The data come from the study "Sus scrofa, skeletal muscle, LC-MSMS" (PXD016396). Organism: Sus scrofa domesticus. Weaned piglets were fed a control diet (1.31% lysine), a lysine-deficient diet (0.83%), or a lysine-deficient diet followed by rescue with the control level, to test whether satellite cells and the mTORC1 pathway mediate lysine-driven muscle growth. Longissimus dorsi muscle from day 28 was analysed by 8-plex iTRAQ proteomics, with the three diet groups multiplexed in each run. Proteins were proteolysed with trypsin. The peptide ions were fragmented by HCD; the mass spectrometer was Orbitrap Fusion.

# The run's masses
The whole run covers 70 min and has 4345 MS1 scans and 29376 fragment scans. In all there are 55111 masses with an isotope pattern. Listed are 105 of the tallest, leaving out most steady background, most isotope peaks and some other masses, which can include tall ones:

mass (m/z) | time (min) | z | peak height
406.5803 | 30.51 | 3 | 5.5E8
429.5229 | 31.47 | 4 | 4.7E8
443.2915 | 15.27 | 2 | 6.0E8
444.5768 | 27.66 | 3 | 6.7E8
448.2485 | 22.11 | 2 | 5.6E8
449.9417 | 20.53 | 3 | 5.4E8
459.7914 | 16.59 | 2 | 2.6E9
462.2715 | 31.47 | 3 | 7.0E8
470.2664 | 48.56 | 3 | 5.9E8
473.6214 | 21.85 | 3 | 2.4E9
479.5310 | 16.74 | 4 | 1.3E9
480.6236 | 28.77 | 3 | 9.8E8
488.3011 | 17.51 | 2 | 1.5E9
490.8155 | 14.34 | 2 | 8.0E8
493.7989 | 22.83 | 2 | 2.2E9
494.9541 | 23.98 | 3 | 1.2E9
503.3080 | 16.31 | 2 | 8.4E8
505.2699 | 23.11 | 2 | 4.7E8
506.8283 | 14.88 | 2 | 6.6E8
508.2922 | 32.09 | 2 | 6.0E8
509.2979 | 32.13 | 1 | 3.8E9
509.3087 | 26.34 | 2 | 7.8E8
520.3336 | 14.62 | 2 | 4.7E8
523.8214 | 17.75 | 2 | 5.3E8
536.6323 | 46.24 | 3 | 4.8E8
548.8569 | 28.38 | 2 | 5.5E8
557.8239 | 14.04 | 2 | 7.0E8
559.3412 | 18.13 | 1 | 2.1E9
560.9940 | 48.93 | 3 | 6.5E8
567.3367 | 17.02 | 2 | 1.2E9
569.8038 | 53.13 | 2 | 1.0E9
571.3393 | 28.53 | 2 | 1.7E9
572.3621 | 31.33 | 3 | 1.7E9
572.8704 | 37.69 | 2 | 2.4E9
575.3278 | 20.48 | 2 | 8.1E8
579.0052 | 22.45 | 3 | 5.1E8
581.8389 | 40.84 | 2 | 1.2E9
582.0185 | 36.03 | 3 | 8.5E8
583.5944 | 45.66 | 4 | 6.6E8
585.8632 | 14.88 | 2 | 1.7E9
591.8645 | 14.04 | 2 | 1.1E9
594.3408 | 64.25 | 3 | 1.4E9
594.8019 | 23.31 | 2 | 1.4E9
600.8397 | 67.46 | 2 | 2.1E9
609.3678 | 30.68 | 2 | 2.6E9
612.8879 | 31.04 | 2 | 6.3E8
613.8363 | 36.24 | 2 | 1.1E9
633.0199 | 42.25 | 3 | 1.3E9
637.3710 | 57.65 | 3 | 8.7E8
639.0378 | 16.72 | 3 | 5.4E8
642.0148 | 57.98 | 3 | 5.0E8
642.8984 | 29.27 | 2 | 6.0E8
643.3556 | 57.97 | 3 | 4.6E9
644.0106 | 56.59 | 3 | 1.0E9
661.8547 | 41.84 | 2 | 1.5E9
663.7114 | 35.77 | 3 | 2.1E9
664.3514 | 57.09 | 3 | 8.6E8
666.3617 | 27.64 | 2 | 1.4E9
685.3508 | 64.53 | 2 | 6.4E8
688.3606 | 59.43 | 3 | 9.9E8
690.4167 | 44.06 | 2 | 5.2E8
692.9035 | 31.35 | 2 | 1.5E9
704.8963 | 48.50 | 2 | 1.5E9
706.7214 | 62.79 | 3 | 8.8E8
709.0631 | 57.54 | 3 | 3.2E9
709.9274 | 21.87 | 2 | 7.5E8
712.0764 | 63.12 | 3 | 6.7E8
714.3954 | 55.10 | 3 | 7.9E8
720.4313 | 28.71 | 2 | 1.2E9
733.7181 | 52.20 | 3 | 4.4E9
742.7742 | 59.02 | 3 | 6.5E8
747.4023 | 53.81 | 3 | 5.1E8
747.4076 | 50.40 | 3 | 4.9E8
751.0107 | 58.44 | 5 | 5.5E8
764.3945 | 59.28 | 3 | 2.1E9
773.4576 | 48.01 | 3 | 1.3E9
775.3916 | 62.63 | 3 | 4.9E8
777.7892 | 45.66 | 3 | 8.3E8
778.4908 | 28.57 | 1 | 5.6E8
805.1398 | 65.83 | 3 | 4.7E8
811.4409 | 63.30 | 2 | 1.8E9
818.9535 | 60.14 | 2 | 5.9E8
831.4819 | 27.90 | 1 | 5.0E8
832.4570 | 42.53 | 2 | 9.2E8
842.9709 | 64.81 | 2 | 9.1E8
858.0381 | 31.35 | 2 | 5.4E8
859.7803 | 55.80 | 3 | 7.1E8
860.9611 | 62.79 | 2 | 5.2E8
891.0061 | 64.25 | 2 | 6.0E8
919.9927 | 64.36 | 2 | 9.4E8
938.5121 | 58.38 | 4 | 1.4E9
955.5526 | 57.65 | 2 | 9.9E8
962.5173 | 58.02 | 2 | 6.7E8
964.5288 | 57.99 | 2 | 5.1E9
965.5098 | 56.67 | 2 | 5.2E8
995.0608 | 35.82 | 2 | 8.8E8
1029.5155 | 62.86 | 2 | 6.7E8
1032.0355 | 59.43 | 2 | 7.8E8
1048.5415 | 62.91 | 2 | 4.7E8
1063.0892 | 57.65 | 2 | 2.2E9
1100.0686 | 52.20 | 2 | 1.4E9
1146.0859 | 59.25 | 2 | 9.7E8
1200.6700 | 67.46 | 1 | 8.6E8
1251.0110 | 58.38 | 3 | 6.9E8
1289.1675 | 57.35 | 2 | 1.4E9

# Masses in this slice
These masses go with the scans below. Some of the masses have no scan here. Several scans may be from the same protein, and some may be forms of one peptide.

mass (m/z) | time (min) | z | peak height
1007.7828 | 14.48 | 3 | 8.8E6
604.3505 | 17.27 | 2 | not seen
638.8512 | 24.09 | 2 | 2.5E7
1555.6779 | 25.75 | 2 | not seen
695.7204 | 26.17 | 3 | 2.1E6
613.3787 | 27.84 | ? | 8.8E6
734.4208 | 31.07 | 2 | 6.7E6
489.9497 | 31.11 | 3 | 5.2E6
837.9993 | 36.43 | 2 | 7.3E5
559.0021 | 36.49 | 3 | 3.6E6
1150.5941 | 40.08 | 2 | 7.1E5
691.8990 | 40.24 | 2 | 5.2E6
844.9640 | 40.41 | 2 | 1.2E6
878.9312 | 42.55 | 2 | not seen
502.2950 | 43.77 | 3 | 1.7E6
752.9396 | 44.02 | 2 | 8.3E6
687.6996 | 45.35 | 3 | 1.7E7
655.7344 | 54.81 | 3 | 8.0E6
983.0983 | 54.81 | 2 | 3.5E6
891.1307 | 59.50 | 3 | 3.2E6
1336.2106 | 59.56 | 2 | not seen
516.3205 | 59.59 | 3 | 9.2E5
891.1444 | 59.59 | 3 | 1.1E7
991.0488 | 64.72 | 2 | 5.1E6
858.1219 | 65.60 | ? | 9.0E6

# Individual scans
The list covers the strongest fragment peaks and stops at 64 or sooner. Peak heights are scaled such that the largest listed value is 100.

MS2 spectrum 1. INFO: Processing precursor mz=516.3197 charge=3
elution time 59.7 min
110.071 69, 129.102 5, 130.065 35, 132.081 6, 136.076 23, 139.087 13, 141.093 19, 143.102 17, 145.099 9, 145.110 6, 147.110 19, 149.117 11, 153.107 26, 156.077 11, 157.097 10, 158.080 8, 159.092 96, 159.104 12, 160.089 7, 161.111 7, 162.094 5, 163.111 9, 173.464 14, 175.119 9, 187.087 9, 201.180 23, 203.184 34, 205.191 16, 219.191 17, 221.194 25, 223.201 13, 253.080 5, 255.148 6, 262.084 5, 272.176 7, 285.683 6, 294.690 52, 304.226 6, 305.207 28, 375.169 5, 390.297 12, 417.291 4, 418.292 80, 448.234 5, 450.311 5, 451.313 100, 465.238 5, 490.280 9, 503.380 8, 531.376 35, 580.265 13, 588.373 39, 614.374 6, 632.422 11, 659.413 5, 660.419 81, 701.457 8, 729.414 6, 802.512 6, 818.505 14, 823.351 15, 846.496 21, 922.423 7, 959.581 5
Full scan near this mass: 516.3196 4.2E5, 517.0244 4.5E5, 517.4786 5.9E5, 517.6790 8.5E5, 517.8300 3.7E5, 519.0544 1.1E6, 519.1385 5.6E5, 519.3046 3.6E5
Peptide call: [iTRAQ8plex]-LLEWLHK[iTRAQ8plex] (firm)
From: Carboxymethylenebutenolidase homolog (A0A8D1QRX3)
Peak labels:
ion	m/z
y1	451.313
y2	588.373
y2++	294.690
y3	701.457
b1	418.292
b2	531.376
b3	660.419
b4	846.496
b5	959.581
a1	390.297
a2	503.380
a3	632.422
a4	818.505
imm H	110.071
imm W	159.092

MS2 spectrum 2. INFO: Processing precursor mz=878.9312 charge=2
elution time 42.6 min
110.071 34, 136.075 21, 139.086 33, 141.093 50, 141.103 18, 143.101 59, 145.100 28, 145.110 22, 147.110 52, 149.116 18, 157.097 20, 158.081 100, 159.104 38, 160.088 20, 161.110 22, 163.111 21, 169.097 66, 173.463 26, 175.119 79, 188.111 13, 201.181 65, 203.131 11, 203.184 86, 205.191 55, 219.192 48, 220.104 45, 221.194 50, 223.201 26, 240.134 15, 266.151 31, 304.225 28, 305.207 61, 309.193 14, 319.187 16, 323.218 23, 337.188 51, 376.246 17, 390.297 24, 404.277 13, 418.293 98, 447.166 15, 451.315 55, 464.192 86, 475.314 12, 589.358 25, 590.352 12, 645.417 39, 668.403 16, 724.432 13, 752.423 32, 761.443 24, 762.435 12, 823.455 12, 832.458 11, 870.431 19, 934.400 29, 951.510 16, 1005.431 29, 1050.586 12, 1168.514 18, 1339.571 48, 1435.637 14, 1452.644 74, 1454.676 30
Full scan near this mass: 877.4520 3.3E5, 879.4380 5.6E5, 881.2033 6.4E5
Peptide call: [iTRAQ8plex]-LGNYAGAVQDC[Carbamidomethyl]ER (firm)
From: Small glutamine-rich tetratricopeptide repeat-containing protein alpha (SGTA, A0A5G2QXK3)
Peak labels:
ion	m/z
y1	175.119
y3	464.192
y8	934.400
y9	1005.431
y10	1168.514
y12	1339.571
b1	418.293
b2	475.314
b3	589.358
b4	752.423
b5	823.455
b7	951.510
b8	1050.586
y3-NH3	447.166
a1	390.297
p-NH3++	870.431
imm Y	136.075

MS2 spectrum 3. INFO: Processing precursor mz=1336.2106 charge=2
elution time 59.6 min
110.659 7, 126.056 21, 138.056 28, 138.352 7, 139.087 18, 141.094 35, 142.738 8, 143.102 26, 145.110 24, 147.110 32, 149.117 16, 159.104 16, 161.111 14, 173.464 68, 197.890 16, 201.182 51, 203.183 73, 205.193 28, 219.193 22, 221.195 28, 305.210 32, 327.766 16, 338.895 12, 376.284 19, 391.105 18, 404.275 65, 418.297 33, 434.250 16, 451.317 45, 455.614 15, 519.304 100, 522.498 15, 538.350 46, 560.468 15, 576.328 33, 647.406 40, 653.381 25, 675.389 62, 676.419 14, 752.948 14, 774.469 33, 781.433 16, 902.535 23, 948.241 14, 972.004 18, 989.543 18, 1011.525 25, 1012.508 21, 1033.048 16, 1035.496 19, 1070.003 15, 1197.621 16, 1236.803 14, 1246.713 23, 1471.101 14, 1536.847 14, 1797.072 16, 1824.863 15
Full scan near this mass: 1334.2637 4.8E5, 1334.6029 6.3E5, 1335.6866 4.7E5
Peptide call: [iTRAQ8plex]-VDGVVQSSGILDSVTEQDSK[iTRAQ8plex] (firm)
From: Ig-like domain-containing protein (A0A4X1W4H6)
Peak labels:
ion	m/z
y1	451.317
y2	538.350
y3	653.381
y4	781.433
y6	1011.525
y8	1197.621
b1	404.275
b2	519.304
b3	576.328
b4	675.389
b5	774.469
b6	902.535
b7	989.543
b10	1246.713
a1	376.284
a4	647.406
tag ion	305.210

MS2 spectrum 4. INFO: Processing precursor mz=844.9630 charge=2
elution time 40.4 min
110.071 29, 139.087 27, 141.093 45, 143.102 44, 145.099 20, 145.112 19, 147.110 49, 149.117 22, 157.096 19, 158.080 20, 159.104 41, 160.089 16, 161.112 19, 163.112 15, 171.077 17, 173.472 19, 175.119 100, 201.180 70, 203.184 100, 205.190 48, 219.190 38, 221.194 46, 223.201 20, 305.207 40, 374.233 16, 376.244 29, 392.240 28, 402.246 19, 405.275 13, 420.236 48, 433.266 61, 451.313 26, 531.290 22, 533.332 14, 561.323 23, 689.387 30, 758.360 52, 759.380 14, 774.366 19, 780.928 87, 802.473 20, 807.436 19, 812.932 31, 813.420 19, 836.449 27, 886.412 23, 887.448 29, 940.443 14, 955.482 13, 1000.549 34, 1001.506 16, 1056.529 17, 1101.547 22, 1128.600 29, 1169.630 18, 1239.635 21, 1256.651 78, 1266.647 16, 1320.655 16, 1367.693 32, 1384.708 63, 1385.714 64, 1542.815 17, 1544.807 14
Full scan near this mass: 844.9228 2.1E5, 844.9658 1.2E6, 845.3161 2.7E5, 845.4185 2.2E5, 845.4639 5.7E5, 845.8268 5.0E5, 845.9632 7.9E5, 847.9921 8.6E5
Peptide call: [iTRAQ8plex]-QQQLLNEENLR (firm)
From: ATPase family AAA domain containing 3A (A0A8D1IF35)
Peak labels:
ion	m/z
y1	175.119
y3	402.246
y4	531.290
y6	774.366
y7	887.448
y8	1000.549
y9	1128.600
y10	1256.651
b1	433.266
b2	561.323
b3	689.387
b4	802.473
y10-NH3	1239.635
b9-NH3	1384.708
a1	405.275
a2	533.332
p-NH3++	836.449
b9-NH3 isotope	1385.714

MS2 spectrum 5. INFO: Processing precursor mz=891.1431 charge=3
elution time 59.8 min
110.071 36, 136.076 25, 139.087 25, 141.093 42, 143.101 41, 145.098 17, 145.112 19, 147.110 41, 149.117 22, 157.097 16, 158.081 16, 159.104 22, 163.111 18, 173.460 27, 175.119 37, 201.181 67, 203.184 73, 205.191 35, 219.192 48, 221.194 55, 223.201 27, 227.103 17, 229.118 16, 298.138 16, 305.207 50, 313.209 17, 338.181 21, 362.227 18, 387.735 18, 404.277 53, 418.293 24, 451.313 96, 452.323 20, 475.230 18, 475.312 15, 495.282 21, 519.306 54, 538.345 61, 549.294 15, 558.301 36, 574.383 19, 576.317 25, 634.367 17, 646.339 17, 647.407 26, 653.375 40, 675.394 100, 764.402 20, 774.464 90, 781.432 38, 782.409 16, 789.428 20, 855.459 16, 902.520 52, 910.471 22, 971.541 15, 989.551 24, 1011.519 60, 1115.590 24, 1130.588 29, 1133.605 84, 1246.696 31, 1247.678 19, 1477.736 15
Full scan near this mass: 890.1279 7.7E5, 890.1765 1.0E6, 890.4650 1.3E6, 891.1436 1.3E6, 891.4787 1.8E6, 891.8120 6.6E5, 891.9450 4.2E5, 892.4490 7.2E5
The same neutral mass as scan 3, at another charge and at about the same time. Recurring here: scan 3's b6, b7, b10, y1, y2, y3, y4 and y6.
Peptide call: [iTRAQ8plex]-VDGVVQSSGILDSVTEQDSK[iTRAQ8plex] (firm)
From: Ig-like domain-containing protein (A0A4X1W4H6)
Peak labels:
ion	m/z
y1	451.313
y2	538.345
y3	653.375
y4	781.432
y5	910.471
y6	1011.519
b1	404.277
b2	519.306
b4	675.394
b5	774.464
b6	902.520
b7	989.551
b9	1133.605
b10	1246.696
y4-NH3	764.402
b7-H2O	971.541
b9-H2O	1115.590
int(GV)	157.097
int(LD)	229.118

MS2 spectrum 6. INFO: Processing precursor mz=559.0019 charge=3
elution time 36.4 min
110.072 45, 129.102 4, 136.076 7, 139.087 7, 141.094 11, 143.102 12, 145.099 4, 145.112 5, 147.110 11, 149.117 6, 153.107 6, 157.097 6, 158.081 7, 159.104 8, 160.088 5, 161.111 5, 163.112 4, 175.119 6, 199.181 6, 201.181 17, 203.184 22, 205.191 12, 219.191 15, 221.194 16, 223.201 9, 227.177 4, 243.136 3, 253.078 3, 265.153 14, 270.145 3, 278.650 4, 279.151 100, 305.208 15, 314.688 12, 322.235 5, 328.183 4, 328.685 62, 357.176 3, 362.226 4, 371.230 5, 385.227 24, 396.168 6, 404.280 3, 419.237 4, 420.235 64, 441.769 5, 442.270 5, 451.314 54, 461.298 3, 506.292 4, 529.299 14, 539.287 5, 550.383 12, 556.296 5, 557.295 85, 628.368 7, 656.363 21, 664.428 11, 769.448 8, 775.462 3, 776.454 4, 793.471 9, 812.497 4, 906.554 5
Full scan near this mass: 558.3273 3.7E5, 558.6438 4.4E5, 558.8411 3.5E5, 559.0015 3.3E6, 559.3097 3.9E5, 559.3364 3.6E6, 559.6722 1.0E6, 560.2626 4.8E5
Peptide call: [iTRAQ8plex]-DHVLLENVK[iTRAQ8plex] (firm)
From: ATP-dependent (S)-NAD(P)H-hydrate dehydratase (NAXD, A0A5G2QRH4)
Peak labels:
ion	m/z
y1	451.314
y2	550.383
y3	664.428
y4	793.471
y5	906.554
b1	420.235
b2	557.295
b2++	279.151
b3	656.363
b3++	328.685
b4	769.448
b4++	385.227
b5++	441.769
b6++	506.292
y4-H2O	775.462
b2-H2O	539.287
b2-H2O++	270.145
a2	529.299
a3	628.368
int(LL-CO)	199.181
int(LL)	227.177
int(LEN)	357.176
imm H	110.072
b5++ isotope	442.270

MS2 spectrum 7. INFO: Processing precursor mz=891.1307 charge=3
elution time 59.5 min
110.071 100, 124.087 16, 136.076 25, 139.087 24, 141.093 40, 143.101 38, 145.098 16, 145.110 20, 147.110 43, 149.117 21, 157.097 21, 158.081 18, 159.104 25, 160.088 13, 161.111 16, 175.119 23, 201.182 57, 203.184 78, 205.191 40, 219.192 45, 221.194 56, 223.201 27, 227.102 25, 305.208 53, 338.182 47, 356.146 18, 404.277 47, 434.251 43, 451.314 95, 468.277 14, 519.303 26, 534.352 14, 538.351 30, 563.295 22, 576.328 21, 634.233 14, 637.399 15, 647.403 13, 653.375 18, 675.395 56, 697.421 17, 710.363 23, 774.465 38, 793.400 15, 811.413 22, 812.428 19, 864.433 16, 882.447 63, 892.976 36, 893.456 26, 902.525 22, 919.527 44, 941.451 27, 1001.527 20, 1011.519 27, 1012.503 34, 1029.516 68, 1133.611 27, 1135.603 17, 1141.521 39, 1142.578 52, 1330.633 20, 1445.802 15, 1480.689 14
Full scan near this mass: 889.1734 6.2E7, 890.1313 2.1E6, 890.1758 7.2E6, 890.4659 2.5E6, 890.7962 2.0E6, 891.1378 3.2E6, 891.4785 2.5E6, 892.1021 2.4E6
The same neutral mass as scan 3, at another charge and at about the same time. Shared peaks include scan 3's b3, b4, b5, b6, y1, y2, y3 and y6.
Peptide call: [iTRAQ8plex]-VDGVVQSSGILDSVTEQDSK[iTRAQ8plex] (good)
From: Ig-like domain-containing protein (A0A4X1W4H6)
Peak labels:
ion	m/z
y1	451.314
y2	538.351
y3	653.375
y6	1011.519
b1	404.277
b2	519.303
b3	576.328
b4	675.395
b5	774.465
b6	902.525
b9	1133.611
y5-NH3	893.456
a4	647.403

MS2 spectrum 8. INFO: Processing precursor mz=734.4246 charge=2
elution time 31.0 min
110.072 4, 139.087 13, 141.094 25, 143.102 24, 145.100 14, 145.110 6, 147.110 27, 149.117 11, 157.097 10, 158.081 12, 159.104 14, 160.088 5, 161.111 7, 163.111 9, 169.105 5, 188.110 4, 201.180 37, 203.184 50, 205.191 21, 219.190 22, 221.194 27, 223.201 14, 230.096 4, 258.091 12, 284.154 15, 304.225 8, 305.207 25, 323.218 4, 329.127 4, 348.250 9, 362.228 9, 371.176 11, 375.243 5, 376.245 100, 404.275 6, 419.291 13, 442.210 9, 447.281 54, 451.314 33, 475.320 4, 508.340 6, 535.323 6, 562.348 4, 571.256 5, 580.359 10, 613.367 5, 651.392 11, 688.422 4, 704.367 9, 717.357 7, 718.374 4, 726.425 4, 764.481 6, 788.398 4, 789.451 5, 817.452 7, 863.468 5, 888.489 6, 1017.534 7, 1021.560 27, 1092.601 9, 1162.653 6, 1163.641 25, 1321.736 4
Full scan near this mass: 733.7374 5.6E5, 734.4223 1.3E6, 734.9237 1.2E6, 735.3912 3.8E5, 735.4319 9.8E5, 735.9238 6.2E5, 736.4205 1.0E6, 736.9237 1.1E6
Peptide call: [iTRAQ8plex]-AAPC[Carbamidomethyl]LAEK[iTRAQ8plex] (firm)
From: Starch-binding domain-containing protein 1 (STBD1, A0A8D1BG41)
Peak labels:
ion	m/z
y1	451.314
y2	580.359
y3	651.392
y4	764.481
y6	1021.560
y7	1092.601
b1	376.245
b2	447.281
b4	704.367
b5	817.452
b6	888.489
b7	1017.534
y2-H2O	562.348
a1	348.250
a2	419.291
a5	789.451
int(APC[Carbamidomethyl])	329.127
int(PC[Carbamidomethyl]L)	371.176
int(APC[Carbamidomethyl]L)	442.210
int(PC[Carbamidomethyl]LAE)	571.256

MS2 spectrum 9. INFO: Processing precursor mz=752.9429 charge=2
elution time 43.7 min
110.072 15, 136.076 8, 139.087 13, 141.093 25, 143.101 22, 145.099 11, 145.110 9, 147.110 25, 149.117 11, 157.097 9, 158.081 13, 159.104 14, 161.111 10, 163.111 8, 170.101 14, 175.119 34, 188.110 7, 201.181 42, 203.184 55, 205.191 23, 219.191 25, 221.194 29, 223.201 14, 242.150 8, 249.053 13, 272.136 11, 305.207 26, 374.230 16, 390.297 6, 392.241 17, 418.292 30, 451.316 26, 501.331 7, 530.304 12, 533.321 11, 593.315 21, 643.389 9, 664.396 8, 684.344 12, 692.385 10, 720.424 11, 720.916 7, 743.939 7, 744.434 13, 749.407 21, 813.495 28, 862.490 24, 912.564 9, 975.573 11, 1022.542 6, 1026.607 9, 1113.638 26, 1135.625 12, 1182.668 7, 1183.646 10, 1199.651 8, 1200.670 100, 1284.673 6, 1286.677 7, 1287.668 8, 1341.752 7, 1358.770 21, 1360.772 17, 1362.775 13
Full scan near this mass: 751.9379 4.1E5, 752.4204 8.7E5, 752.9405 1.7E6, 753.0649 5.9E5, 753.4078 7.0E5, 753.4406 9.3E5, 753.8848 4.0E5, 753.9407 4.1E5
Peptide call: [iTRAQ8plex]-SSNVGLIQLNR (firm)
From: Enoyl-CoA hydratase, mitochondrial (A0A8D0VUG3)
Peak labels:
ion	m/z
y1	175.119
y4	530.304
y5	643.389
y7	813.495
y8	912.564
y9	1026.607
y10	1113.638
b1	392.241
b3	593.315
b4	692.385
b5	749.407
b6	862.490
b7	975.573
y2-NH3	272.136
a4	664.396
p-H2O++	743.939
p-NH3++	744.434

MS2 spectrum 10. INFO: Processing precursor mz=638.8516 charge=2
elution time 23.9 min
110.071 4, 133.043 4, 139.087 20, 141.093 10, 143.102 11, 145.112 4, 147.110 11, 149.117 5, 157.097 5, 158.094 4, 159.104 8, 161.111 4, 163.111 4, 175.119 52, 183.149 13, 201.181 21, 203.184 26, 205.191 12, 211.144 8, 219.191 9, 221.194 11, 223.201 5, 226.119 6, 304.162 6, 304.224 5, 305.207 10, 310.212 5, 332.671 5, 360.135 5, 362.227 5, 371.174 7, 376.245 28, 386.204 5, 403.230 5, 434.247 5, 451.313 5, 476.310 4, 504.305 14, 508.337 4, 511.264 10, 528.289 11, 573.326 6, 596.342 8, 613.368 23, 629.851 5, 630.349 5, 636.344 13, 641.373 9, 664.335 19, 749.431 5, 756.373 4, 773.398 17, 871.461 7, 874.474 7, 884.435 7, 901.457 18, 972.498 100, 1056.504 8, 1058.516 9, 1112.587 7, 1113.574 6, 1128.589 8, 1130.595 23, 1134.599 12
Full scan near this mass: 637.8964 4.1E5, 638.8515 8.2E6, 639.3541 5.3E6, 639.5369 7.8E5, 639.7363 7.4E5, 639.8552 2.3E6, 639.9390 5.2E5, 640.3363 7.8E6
Peptide call: [iTRAQ8plex]-AQC[Carbamidomethyl]PIVER (firm)
From: Small ribosomal subunit protein uS7 (RPS5, A0A287AKC0)
Peak labels:
ion	m/z
y1	175.119
y2	304.162
y3	403.230
y5	613.368
y6	773.398
y7	901.457
b1	376.245
b2	504.305
b3	664.335
b5	874.474
y1-NH3	158.094
y3-NH3	386.204
y5-NH3	596.342
y6-NH3	756.373
y7-NH3	884.435
a2	476.310
a3	636.344
p-H2O++	629.851
int(PIV)	310.212
int(C[Carbamidomethyl]PI)	371.174
imm C(cam)	133.043
p-H2O++ isotope	630.349
Likely co-fragmented peptide: [iTRAQ8plex]-TTELPQQR (2+), giving y4 528.289, y5 641.373, b4 749.431, y7 871.461

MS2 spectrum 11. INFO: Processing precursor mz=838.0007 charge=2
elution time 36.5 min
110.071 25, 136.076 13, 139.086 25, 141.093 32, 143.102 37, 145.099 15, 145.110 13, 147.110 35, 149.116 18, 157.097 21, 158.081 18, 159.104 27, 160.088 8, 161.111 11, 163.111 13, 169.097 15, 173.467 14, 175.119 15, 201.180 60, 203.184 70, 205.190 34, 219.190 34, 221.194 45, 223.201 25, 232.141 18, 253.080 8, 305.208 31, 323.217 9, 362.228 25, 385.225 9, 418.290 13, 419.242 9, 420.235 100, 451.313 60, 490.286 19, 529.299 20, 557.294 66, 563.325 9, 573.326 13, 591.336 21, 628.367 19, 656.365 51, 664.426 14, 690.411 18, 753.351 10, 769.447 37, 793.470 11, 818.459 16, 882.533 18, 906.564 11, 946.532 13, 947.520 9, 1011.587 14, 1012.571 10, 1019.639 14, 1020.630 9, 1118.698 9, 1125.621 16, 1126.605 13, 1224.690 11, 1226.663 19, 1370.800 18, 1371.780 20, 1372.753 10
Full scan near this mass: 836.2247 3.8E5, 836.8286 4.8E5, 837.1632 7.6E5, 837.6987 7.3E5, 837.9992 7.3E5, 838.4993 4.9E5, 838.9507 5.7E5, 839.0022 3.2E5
The same neutral mass as scan 6, in a different charge state and at about the same time. Shared peaks include scan 6's b2, b3, b4, b4++, y1, y3, y4 and y5.
Peptide call: [iTRAQ8plex]-DHVLLENVK[iTRAQ8plex] (firm)
From: ATP-dependent (S)-NAD(P)H-hydrate dehydratase (NAXD, A0A5G2QRH4)
Peak labels:
ion	m/z
y1	451.313
y3	664.426
y4	793.470
y5	906.564
y6	1019.639
y7	1118.698
b1	420.235
b2	557.294
b3	656.365
b4	769.447
b4++	385.225
b5	882.533
b6	1011.587
b7	1125.621
b8	1224.690
a2	529.299
a3	628.367
imm H	110.071

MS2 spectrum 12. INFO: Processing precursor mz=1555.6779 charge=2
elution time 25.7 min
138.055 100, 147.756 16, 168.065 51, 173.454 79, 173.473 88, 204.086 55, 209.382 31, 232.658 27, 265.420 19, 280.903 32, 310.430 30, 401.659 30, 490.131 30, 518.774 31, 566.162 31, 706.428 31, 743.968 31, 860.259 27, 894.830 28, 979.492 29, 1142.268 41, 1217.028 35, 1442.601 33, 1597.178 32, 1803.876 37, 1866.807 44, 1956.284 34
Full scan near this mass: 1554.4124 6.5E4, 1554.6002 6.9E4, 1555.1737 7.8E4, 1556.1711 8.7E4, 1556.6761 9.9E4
Peptide call: no peptide assigned

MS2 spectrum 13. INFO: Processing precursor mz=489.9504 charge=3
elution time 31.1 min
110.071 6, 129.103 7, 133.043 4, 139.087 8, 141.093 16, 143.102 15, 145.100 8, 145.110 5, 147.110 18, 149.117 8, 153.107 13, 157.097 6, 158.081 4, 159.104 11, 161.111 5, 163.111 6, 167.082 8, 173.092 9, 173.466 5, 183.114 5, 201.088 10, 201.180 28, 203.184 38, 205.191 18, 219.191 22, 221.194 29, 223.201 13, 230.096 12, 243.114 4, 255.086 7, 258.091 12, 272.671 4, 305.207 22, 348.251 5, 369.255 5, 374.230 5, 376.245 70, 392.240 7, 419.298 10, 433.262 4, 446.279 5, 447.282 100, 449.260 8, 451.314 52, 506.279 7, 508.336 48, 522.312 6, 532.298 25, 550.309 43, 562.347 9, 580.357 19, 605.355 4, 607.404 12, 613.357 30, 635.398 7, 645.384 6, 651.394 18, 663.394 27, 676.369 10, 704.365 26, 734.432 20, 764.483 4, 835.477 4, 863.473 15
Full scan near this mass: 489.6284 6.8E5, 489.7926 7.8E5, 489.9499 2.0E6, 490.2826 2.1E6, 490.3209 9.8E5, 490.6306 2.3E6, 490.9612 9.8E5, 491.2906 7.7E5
Same neutral mass as scan 8, at another charge and at about the same time. Shared peaks include scan 8's b1, b2, b4, y1, y2, y3 and y4.
Peptide call: [iTRAQ8plex]-AAPC[Carbamidomethyl]LAEK[iTRAQ8plex] (firm)
From: Starch-binding domain-containing protein 1 (STBD1, A0A8D1BG41)
Peak labels:
ion	m/z
y1	451.314
y2	580.357
y3	651.394
y4	764.483
b1	376.245
b2	447.282
b4	704.365
y2-H2O	562.347
y4-NH3++	374.230
a1	348.251
a2	419.298
a4	676.369
imm C(cam)	133.043
Likely co-fragmented peptide: [iTRAQ8plex]-SGTIAEVGK[iTRAQ8plex] (3+), giving b2 449.260, y2 508.336, b3 550.309, y3 607.404, b4 663.394, b5 734.432, b6 863.473

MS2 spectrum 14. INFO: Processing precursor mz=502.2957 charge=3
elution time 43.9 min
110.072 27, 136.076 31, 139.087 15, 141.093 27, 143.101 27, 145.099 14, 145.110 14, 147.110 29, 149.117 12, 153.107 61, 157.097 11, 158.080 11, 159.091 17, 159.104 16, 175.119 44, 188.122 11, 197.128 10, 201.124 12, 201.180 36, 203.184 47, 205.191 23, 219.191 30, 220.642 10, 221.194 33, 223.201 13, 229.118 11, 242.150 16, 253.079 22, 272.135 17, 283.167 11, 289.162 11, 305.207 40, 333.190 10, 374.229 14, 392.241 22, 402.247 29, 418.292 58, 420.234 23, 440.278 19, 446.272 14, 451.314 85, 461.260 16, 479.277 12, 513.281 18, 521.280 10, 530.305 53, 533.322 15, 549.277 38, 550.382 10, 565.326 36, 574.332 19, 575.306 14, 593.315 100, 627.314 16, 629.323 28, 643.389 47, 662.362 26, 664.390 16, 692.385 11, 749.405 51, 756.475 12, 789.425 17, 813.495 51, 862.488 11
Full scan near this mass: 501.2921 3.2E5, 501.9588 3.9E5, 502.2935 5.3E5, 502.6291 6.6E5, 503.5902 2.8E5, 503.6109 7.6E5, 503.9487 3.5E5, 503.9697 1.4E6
Same neutral mass as scan 9, at another charge and at about the same time. Recurring here: scan 9's b3, b4, b5, b6, y1, y4, y5 and y7.
Peptide call: [iTRAQ8plex]-SSNVGLIQLNR (firm)
From: Enoyl-CoA hydratase, mitochondrial (A0A8D0VUG3)
Peak labels:
ion	m/z
y1	175.119
y2	289.162
y3	402.247
y4	530.305
y5	643.389
y6	756.475
y7	813.495
b1	392.241
b2	479.277
b3	593.315
b4	692.385
b5	749.405
b6	862.488
y2-NH3	272.135
y4-NH3	513.281
b2-H2O	461.260
b3-H2O	575.306
a3	565.326
a4	664.390

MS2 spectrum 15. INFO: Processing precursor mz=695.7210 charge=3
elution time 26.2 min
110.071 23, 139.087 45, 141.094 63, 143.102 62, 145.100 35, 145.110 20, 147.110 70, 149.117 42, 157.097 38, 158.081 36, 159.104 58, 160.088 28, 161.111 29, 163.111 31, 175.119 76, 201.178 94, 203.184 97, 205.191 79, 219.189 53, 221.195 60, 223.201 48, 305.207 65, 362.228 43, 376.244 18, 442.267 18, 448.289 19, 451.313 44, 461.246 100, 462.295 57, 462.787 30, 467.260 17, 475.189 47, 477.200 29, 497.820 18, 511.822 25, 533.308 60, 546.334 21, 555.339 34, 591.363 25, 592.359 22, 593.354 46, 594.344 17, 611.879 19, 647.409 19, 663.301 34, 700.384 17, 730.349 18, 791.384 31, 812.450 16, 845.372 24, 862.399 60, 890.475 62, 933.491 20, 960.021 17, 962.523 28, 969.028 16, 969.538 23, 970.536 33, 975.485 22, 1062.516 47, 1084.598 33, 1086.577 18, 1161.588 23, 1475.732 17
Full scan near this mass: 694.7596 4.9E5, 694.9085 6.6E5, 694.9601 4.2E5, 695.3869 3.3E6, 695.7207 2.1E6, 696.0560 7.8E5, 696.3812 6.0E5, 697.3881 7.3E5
Peptide call: [iTRAQ8plex]-GK[iTRAQ8plex]EVSLAQSDSQAR at M+1 (firm)
From: Starch-binding domain-containing protein 1 (STBD1, A0A8D1BG41)
Peak labels:
ion	m/z
y1	175.119
y4	461.246
y6	663.301
y8	862.399
y9	975.485
y10	1062.516
y11	1161.588
b1	362.228
b3++	462.295
b4++	511.822
b5++	555.339
b6++	611.879
b7++	647.409
b10++	812.450
y8-NH3	845.372
b5-H2O++	546.334

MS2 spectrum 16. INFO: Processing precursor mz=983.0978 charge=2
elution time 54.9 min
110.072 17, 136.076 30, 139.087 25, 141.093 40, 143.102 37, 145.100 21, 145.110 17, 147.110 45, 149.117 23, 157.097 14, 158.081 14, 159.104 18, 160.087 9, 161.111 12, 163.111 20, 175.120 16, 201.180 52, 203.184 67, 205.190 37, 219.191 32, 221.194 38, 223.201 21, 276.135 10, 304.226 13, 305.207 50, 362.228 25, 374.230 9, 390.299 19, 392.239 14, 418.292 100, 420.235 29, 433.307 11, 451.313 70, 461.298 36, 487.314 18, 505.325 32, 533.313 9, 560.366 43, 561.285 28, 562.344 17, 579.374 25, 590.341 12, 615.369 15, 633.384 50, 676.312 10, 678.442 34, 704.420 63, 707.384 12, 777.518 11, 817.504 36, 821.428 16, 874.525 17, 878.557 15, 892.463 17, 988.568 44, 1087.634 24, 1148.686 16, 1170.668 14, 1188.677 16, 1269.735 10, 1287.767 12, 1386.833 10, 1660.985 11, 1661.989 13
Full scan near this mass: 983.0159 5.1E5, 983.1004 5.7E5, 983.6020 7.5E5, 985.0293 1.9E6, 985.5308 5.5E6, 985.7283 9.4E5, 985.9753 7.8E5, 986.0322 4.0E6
Peptide call: [iTRAQ8plex]-LSQALGNVTVVQK[iTRAQ8plex] (firm)
From: ATP-dependent (S)-NAD(P)H-hydrate dehydratase (NAXD, A0A5G2QRH4)
Peak labels:
ion	m/z
y1	451.313
y2	579.374
y3	678.442
y5	878.557
y8	1148.686
b1	418.292
b2	505.325
b3	633.384
b4	704.420
b5	817.504
b6	874.525
b7	988.568
b8	1087.634
b9	1188.677
y1-H2O	433.307
y2-NH3	562.344
b2-H2O	487.314
b3-H2O	615.369
b9-H2O	1170.668
b10-H2O	1269.735
a1	390.299

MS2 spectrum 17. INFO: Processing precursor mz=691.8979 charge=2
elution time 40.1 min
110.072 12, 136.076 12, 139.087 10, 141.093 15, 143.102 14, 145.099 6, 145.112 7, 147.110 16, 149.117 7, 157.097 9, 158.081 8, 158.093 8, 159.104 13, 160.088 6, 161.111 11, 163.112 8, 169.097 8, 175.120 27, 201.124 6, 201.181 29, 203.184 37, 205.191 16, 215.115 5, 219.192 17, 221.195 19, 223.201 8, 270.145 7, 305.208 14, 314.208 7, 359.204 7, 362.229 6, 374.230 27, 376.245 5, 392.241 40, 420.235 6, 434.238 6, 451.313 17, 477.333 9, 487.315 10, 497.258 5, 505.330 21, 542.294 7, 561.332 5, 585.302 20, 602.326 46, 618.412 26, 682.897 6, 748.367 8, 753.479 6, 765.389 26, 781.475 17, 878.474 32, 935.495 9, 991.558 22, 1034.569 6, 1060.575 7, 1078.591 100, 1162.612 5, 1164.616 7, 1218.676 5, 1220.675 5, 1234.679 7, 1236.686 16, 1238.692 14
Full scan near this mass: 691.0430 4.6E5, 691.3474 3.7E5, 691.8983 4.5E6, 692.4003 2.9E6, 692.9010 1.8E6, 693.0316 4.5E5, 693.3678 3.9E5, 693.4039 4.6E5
Peptide call: [iTRAQ8plex]-SILYPATTGR (firm)
From: Peroxiredoxin-6 (PRDX6, Q9TSX9)
Peak labels:
ion	m/z
y1	175.120
y4	434.238
y6	602.326
y7	765.389
y8	878.474
y9	991.558
b1	392.241
b2	505.330
b3	618.412
b4	781.475
y1-NH3	158.093
y2-NH3	215.115
y6-NH3	585.302
y7-NH3	748.367
b2-H2O	487.315
a2	477.333
a4	753.479
p-H2O++	682.897
int(PAT)	270.145
imm Y	136.076

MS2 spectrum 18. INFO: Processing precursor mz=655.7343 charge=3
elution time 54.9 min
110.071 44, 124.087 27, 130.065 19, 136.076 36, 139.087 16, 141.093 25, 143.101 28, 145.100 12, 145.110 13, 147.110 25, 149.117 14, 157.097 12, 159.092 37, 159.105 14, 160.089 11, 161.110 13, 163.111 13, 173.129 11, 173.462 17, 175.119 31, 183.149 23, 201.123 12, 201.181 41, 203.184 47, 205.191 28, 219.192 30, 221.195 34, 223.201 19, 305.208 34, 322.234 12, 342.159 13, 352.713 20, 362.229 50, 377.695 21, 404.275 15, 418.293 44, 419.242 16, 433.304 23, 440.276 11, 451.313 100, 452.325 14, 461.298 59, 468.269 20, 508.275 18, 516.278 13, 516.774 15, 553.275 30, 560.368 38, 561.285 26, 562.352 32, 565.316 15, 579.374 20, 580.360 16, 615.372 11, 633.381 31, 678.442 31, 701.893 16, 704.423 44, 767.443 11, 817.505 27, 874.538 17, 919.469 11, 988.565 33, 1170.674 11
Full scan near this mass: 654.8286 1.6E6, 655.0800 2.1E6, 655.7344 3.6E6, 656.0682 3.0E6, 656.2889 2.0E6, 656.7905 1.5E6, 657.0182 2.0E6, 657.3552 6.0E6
Same neutral mass as scan 16, at another charge and at about the same time. The peaks in common include that scan's b3, b4, b5, b6, b7, y1, y2 and y3.
Peptide call: [iTRAQ8plex]-LSQALGNVTVVQK[iTRAQ8plex] (firm)
From: ATP-dependent (S)-NAD(P)H-hydrate dehydratase (NAXD, A0A5G2QRH4)
Peak labels:
ion	m/z
y1	451.313
y2	579.374
y3	678.442
b1	418.293
b3	633.381
b4	704.423
b5	817.505
b6	874.538
b7	988.565
y1-H2O	433.304
y2-NH3	562.352
b3-H2O	615.372
b9-H2O	1170.674

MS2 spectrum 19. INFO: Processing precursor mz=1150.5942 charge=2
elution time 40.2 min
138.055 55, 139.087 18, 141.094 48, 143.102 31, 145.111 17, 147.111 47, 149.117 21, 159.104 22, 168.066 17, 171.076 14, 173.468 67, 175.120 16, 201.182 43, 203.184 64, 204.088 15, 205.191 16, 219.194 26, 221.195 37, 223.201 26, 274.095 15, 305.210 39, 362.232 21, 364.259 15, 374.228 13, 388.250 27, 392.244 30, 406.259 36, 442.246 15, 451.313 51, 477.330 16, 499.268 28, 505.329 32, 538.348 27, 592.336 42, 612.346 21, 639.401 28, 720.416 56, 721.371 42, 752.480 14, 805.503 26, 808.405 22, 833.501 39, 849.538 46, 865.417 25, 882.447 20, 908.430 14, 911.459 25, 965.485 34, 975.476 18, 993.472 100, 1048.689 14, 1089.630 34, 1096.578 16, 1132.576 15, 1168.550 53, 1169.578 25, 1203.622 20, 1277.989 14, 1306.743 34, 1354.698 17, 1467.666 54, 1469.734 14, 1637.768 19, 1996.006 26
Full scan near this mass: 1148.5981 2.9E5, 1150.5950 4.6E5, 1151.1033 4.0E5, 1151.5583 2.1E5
Peptide call: [iTRAQ8plex]-SAEESGQPLSC[Carbamidomethyl]PLTSK[iTRAQ8plex] at M+1 (firm)
From: LIM and calponin homology domains 1 (A0A8D1EVR7)
Peak labels:
ion	m/z
y1	451.313
y2	538.348
y3	639.401
y4	752.480
y5	849.538
y7	1096.578
y9	1306.743
b1	392.244
b3	592.336
b4	721.371
b5	808.405
b6	865.417
b7	993.472
b9	1203.622
b7-H2O	975.476
a7	965.485
tag ion	305.210

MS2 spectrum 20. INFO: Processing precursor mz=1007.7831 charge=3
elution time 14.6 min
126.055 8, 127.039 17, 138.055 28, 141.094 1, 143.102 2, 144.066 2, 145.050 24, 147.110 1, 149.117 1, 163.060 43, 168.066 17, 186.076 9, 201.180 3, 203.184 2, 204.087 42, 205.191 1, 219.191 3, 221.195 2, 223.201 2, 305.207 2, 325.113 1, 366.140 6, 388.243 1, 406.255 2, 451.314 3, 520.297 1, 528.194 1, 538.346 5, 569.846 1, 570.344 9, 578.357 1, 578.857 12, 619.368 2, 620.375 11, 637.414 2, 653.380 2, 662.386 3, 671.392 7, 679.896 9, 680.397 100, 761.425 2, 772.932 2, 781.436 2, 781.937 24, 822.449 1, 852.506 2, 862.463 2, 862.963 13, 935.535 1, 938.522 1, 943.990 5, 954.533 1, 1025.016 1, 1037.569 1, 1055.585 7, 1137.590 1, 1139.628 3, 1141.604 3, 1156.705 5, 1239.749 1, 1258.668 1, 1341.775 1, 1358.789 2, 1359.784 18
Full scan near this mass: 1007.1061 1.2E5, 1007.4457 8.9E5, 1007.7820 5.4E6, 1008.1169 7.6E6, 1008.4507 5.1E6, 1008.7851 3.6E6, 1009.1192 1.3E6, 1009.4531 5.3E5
Peptide call: unknown

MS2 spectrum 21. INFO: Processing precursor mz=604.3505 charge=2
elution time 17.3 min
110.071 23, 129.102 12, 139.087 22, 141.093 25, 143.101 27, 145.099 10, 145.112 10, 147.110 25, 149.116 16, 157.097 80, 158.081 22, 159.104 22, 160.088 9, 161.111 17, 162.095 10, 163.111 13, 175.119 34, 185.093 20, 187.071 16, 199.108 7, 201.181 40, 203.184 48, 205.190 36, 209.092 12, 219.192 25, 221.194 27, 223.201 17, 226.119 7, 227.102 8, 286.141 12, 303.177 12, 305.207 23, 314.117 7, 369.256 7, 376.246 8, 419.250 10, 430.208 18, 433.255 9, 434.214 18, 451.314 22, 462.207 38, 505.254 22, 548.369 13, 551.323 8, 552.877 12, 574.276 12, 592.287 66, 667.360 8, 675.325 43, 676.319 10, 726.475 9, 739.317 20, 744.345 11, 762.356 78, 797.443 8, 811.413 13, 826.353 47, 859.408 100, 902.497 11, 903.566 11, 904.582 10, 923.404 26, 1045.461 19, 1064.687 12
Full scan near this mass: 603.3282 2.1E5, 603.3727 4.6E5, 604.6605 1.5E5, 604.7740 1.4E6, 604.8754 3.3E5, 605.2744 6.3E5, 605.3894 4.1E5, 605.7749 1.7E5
Peptide call: unidentified

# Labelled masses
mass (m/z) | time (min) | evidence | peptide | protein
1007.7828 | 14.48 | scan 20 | unassigned | -
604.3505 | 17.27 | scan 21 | unassigned | -
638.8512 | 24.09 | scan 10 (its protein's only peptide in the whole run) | [iTRAQ8plex]-AQC[Carbamidomethyl]PIVER | RPS5 (rests on one peptide)
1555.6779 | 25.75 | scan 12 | unassigned | -
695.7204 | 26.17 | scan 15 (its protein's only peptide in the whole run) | [iTRAQ8plex]-GK[iTRAQ8plex]EVSLAQSDSQAR at M+1 | STBD1 (rests on one peptide)
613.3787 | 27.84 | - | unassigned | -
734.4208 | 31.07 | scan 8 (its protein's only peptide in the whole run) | [iTRAQ8plex]-AAPC[Carbamidomethyl]LAEK[iTRAQ8plex] | STBD1 (rests on one peptide)
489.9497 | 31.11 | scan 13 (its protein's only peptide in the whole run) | [iTRAQ8plex]-AAPC[Carbamidomethyl]LAEK[iTRAQ8plex] | STBD1 (rests on one peptide)
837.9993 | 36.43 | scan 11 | [iTRAQ8plex]-DHVLLENVK[iTRAQ8plex] | NAXD
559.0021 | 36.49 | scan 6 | [iTRAQ8plex]-DHVLLENVK[iTRAQ8plex] | NAXD
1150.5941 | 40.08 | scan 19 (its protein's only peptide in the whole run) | [iTRAQ8plex]-SAEESGQPLSC[Carbamidomethyl]PLTSK[iTRAQ8plex] at M+1 | LIM and calponin homology domains 1 (A0A8D1EVR7) (rests on one peptide)
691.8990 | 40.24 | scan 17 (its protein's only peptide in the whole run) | [iTRAQ8plex]-SILYPATTGR | PRDX6 (rests on one peptide)
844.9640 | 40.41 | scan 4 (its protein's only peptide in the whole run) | [iTRAQ8plex]-QQQLLNEENLR | ATPase family AAA domain containing 3A (A0A8D1IF35) (rests on one peptide)
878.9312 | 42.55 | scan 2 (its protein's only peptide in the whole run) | [iTRAQ8plex]-LGNYAGAVQDC[Carbamidomethyl]ER | SGTA (rests on one peptide)
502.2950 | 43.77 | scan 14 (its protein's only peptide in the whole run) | [iTRAQ8plex]-SSNVGLIQLNR | Enoyl-CoA hydratase, mitochondrial (A0A8D0VUG3) (rests on one peptide)
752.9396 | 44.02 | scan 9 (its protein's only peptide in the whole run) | [iTRAQ8plex]-SSNVGLIQLNR | Enoyl-CoA hydratase, mitochondrial (A0A8D0VUG3) (rests on one peptide)
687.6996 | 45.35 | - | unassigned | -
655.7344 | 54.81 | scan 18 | [iTRAQ8plex]-LSQALGNVTVVQK[iTRAQ8plex] | NAXD
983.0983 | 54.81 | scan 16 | [iTRAQ8plex]-LSQALGNVTVVQK[iTRAQ8plex] | NAXD
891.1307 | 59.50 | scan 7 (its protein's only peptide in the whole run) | [iTRAQ8plex]-VDGVVQSSGILDSVTEQDSK[iTRAQ8plex] | Ig-like domain-containing protein (A0A4X1W4H6) (rests on one peptide)
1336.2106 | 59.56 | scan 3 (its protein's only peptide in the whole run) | [iTRAQ8plex]-VDGVVQSSGILDSVTEQDSK[iTRAQ8plex] | Ig-like domain-containing protein (A0A4X1W4H6) (rests on one peptide)
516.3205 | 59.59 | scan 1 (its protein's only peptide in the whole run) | [iTRAQ8plex]-LLEWLHK[iTRAQ8plex] | Carboxymethylenebutenolidase homolog (A0A8D1QRX3) (rests on one peptide)
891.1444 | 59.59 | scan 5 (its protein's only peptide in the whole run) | [iTRAQ8plex]-VDGVVQSSGILDSVTEQDSK[iTRAQ8plex] | Ig-like domain-containing protein (A0A4X1W4H6) (rests on one peptide)
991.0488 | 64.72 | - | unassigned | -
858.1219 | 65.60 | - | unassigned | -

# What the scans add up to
- Scans 6, 11, 16 and 18: 2 peptides of ATP-dependent (S)-NAD(P)H-hydrate dehydratase (NAXD, A0A5G2QRH4). These scans cover residues 139-147 and 216-228 of its 380 residues.
- Scans 8, 13 and 15: 2 peptides of Starch-binding domain-containing protein 1 (STBD1, A0A8D1BG41). These scans cover residues 316-323 and 334-347 of its 508 residues.